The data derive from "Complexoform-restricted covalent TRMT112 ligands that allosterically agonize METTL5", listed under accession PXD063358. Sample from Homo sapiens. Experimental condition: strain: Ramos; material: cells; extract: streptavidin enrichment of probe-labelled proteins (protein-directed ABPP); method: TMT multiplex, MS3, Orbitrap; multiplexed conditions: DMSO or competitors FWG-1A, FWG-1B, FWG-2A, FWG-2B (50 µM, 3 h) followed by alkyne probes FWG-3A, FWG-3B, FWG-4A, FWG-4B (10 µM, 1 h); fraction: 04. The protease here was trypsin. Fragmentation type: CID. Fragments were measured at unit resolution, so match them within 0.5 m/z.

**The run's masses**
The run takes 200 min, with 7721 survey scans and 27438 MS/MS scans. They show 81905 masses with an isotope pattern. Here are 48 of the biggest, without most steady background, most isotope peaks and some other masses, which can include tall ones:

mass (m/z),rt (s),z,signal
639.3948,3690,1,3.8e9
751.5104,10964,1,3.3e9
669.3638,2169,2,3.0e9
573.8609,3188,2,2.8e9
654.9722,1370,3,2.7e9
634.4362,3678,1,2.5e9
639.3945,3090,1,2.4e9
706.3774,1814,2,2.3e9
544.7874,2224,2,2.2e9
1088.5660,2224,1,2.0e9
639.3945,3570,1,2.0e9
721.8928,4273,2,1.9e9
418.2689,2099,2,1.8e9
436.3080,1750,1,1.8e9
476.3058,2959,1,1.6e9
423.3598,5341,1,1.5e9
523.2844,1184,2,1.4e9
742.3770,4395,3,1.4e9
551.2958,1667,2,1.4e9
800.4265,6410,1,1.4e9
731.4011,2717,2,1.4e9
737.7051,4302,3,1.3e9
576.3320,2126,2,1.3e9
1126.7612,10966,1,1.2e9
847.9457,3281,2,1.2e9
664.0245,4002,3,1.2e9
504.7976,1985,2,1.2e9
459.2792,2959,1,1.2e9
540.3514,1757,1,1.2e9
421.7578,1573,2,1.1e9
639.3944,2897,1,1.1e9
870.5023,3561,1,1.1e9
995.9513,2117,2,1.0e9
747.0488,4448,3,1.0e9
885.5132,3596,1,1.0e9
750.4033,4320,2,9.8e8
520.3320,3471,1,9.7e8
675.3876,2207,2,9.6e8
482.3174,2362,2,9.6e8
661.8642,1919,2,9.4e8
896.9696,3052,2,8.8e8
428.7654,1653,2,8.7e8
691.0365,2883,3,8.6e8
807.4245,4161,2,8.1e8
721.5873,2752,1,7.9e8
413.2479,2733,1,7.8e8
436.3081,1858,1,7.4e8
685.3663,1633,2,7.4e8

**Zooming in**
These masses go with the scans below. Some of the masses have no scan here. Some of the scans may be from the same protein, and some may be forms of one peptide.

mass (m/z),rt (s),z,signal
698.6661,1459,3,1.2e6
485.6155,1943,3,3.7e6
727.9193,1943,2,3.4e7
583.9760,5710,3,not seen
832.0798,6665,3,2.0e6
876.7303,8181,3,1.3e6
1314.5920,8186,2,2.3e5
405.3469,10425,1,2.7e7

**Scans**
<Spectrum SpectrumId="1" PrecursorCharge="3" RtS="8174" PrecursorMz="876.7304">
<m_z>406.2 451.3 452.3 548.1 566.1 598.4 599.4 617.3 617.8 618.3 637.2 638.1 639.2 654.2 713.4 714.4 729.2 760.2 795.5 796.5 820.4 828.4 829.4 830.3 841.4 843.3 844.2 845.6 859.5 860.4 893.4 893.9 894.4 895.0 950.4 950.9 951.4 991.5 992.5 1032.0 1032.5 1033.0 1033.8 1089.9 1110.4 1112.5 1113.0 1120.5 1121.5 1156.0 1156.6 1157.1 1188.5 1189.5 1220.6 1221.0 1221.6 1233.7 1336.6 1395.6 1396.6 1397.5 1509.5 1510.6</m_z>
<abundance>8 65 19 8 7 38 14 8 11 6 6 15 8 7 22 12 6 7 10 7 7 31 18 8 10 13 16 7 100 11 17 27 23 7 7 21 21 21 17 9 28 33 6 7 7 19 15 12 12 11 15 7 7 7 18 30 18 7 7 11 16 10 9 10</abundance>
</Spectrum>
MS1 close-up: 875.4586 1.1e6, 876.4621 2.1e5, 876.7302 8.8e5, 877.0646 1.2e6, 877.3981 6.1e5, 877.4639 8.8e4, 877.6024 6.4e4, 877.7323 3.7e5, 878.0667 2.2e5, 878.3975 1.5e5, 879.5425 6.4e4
Putative peptide: (ac)-M(ox)ESC(cam)YNPGLDGIIEYDDFK(tmtpro)
How sure: near certain, 99%
From: Nuclear factor NF-kappa-B p100 subunit (NFKB2, Q00653)
Interpreted peaks:
- 406.2: b3+
- 451.3: y1+
- 452.3: y1+ isotope
- 548.1: b4-H2O+
- 566.1: b4+
- 598.4: y2+
- 599.4: y2+ isotope
- 617.3: y7++
- 713.4: y3+
- 714.4: y3+ isotope
- 729.2: b5+
- 828.4: y4+
- 829.4: y4+ isotope
- 843.3: b6+
- 893.9: y13++
- 950.9: y14++
- 991.5: y5+
- 992.5: y5+ isotope
- 1032.5: y15++
- 1110.4: b9+
- 1112.5: y16++
- 1120.5: y6+
- 1156.0: y17++
- 1220.6: y18++
- 1233.7: y7+
- 1395.6: b12+

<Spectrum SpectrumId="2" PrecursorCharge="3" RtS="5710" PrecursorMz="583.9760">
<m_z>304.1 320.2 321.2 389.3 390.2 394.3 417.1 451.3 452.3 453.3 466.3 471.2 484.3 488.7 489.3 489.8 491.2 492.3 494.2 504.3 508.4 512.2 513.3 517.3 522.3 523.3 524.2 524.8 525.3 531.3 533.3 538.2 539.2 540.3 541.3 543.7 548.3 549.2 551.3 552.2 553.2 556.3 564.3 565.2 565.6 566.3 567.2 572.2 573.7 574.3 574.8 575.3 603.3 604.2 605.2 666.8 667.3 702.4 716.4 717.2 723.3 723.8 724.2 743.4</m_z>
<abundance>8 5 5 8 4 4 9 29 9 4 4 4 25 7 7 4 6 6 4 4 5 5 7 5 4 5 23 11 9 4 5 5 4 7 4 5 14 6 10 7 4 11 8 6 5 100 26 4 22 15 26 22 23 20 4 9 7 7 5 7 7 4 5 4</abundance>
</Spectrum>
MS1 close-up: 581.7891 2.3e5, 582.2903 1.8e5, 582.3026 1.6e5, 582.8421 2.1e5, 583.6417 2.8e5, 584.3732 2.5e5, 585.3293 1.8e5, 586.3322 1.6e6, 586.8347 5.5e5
Putative peptide: (tmtpro)-DLAQDEAVWLER with an M+1 precursor
How sure: near certain, 99%
From: DNA-3-methyladenine glycosylase (MPG, P29372)
Interpreted peaks:
- 304.1: y2+
- 417.1: y3+
- 524.2: b7++
- 533.3: b2+
- 574.3: b8++
- 603.3: y4+
- 666.8: b9++
- 702.4: y5+

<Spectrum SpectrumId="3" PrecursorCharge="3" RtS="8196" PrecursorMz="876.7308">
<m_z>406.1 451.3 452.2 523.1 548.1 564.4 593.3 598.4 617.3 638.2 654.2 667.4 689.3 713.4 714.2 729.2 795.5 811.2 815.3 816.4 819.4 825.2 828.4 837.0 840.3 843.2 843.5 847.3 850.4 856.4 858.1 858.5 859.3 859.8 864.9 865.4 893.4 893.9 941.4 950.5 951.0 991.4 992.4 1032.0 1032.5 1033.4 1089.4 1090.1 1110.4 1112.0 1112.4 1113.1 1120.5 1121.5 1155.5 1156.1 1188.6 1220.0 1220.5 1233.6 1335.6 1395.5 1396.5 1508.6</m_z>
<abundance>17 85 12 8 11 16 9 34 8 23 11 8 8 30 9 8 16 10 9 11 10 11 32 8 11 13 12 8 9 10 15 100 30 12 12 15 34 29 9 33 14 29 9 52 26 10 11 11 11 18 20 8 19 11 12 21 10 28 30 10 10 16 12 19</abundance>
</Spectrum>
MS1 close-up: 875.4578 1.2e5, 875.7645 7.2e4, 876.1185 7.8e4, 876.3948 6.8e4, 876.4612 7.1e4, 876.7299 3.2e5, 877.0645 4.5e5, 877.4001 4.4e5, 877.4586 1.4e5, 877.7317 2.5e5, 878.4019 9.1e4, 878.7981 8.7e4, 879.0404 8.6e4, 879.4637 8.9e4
The same precursor as scan 1 and at about the same time. Recurring here: scan 1's y5+, y6+, y7+, y13++, y14++, y15++, y16++ and y18++.
Putative peptide: (ac)-M(ox)ESC(cam)YNPGLDGIIEYDDFK(tmtpro)
How sure: near certain, 99%
From: Nuclear factor NF-kappa-B p100 subunit (NFKB2, Q00653)
Interpreted peaks:
- 406.1: b3+
- 451.3: y1+
- 452.2: y1+ isotope
- 548.1: b4-H2O+
- 598.4: y2+
- 689.3: b12-H2O++
- 713.4: y3+
- 729.2: b5+
- 815.3: a6+
- 816.4: y11++
- 819.4: b14++
- 825.2: b6-H2O+
- 828.4: y4+
- 843.2: b6+
- 893.4: y13++
- 950.5: y14++
- 991.4: y5+
- 992.4: y5+ isotope
- 1032.0: y15++
- 1089.4: b18++
- 1110.4: b9+
- 1112.0: y16++
- 1120.5: y6+
- 1121.5: y6+ isotope
- 1155.5: y17++
- 1220.5: y18++
- 1233.6: y7+
- 1395.5: b12+
- 1396.5: b12+ isotope
- 1508.6: b13+

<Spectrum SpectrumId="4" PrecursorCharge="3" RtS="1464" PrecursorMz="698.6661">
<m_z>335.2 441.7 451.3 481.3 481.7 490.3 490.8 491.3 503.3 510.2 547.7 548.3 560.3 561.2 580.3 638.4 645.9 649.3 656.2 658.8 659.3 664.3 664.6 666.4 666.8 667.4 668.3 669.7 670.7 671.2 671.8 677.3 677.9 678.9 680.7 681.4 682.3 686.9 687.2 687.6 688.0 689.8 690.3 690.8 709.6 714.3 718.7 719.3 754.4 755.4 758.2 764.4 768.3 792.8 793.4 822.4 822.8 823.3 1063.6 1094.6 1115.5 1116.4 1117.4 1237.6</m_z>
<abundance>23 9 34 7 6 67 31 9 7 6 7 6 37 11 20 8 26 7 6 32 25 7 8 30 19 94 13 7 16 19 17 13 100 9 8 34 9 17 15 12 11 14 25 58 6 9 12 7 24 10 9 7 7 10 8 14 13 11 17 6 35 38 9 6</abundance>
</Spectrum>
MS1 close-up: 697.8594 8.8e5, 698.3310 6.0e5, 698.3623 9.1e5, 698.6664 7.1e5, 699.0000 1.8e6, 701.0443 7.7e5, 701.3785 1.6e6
Putative peptide: YGC(cam)EGPSHGGLPGASSEK(tmtpro)
How sure: near certain, 99%
From: Nuclear factor NF-kappa-B p100 subunit (NFKB2, Q00653)
Interpreted peaks:
- 441.7: y6++
- 451.3: y1+
- 490.3: y7++
- 510.2: b4+
- 580.3: y2+
- 649.3: y3-H2O+
- 664.3: b6+
- 667.4: y3+
- 668.3: y3+ isotope
- 671.2: b14++
- 714.3: b15++
- 754.4: y4+
- 755.4: y4+ isotope
- 758.2: b16++
- 764.4: y13++
- 792.8: y14++
- 822.4: b17++
- 1115.5: b11+

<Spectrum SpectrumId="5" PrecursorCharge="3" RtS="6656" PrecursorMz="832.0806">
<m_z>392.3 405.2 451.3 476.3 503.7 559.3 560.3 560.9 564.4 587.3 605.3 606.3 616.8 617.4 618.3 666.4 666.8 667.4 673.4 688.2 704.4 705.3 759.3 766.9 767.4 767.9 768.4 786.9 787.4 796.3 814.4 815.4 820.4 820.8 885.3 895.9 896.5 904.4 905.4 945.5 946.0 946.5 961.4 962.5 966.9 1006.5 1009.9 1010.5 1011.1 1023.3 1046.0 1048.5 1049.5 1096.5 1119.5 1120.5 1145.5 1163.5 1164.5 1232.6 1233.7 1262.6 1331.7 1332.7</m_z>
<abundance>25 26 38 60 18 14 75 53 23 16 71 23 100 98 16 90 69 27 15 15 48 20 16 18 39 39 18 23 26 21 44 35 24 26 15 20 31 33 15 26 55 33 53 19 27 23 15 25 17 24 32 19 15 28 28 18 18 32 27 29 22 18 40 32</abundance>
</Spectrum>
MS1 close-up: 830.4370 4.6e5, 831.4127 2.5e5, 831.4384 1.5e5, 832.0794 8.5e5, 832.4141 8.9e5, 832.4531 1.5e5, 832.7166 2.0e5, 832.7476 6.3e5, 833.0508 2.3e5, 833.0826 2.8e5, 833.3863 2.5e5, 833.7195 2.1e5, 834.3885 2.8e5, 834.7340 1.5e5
Putative peptide: (tmtpro)-SPEC(cam)LDLLVDSGAEVEATER
How sure: near certain, 99%
From: Nuclear factor NF-kappa-B p100 subunit (NFKB2, Q00653)
Interpreted peaks:
- 392.3: b1+
- 405.2: y3+
- 476.3: y4+
- 587.3: y5-H2O+
- 605.3: y5+
- 606.3: y5+ isotope
- 688.2: y13++
- 704.4: y6+
- 705.3: y6+ isotope
- 767.4: b11++
- 786.9: b12-H2O++
- 895.9: b14++
- 904.4: y8+
- 905.4: y8+ isotope
- 946.0: b15++
- 961.4: y9+
- 962.5: y9+ isotope
- 1006.5: b6+
- 1010.5: b16++
- 1046.0: b17++
- 1048.5: y10+
- 1049.5: y10+ isotope
- 1096.5: b18++
- 1119.5: b7+
- 1120.5: b7+ isotope
- 1145.5: y11-H2O+
- 1163.5: y11+
- 1164.5: y11+ isotope
- 1232.6: b8+
- 1233.7: b8+ isotope
- 1262.6: y12+
- 1331.7: b9+
- 1332.7: b9+ isotope

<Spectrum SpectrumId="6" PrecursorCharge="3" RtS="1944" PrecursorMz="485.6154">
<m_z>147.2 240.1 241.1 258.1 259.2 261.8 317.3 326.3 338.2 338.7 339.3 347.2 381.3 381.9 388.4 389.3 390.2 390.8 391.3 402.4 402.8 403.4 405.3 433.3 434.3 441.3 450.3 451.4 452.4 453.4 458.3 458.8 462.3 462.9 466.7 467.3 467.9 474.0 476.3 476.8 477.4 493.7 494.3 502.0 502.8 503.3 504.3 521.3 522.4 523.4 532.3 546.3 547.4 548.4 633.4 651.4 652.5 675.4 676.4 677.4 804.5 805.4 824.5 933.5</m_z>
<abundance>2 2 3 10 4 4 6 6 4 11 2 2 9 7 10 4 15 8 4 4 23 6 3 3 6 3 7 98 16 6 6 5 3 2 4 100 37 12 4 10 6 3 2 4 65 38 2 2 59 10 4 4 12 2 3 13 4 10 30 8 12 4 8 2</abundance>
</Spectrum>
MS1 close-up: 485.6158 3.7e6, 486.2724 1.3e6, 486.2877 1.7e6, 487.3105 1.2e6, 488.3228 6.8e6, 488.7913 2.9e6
Putative peptide: (tmtpro)-ELEQEAK(tmtpro)
How sure: near certain, 98%
From: Nuclear factor NF-kappa-B p100 subunit (NFKB2, Q00653) (or a close relative)
Interpreted peaks:
- 338.7: b3++
- 381.3: y4-H2O++
- 390.2: y4++
- 402.8: b4++
- 433.3: y1-H2O+
- 451.4: y1+
- 452.4: y1+ isotope
- 467.3: b5++
- 502.8: b6++
- 522.4: y2+
- 523.4: y2+ isotope
- 547.4: b2+
- 548.4: b2+ isotope
- 633.4: y3-H2O+
- 651.4: y3+
- 652.5: y3+ isotope
- 676.4: b3+
- 677.4: b3+ isotope
- 804.5: b4+
- 805.4: b4+ isotope
- 933.5: b5+

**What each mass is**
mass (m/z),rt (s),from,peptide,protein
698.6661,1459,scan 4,YGC(cam)EGPSHGGLPGASSEK(tmtpro),NFKB2
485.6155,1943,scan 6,(tmtpro)-ELEQEAK(tmtpro),NFKB2 (or a close relative)
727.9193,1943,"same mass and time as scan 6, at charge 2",(tmtpro)-ELEQEAK(tmtpro),NFKB2 (or a close relative)
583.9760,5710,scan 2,(tmtpro)-DLAQDEAVWLER with an M+1 precursor,MPG
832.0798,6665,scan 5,(tmtpro)-SPEC(cam)LDLLVDSGAEVEATER,NFKB2
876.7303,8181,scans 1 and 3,(ac)-M(ox)ESC(cam)YNPGLDGIIEYDDFK(tmtpro),NFKB2
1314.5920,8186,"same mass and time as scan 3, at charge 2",(ac)-M(ox)ESC(cam)YNPGLDGIIEYDDFK(tmtpro),NFKB2
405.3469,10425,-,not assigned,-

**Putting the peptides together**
- Scans 1, 3, 4, 5 and 6: 4 peptides of Nuclear factor NF-kappa-B p100 subunit (NFKB2, Q00653). These scans cover residues 1-19, 55-72, 173-179 and 612-631 of its 900 residues. 1 of the peptides could also come from a close relative.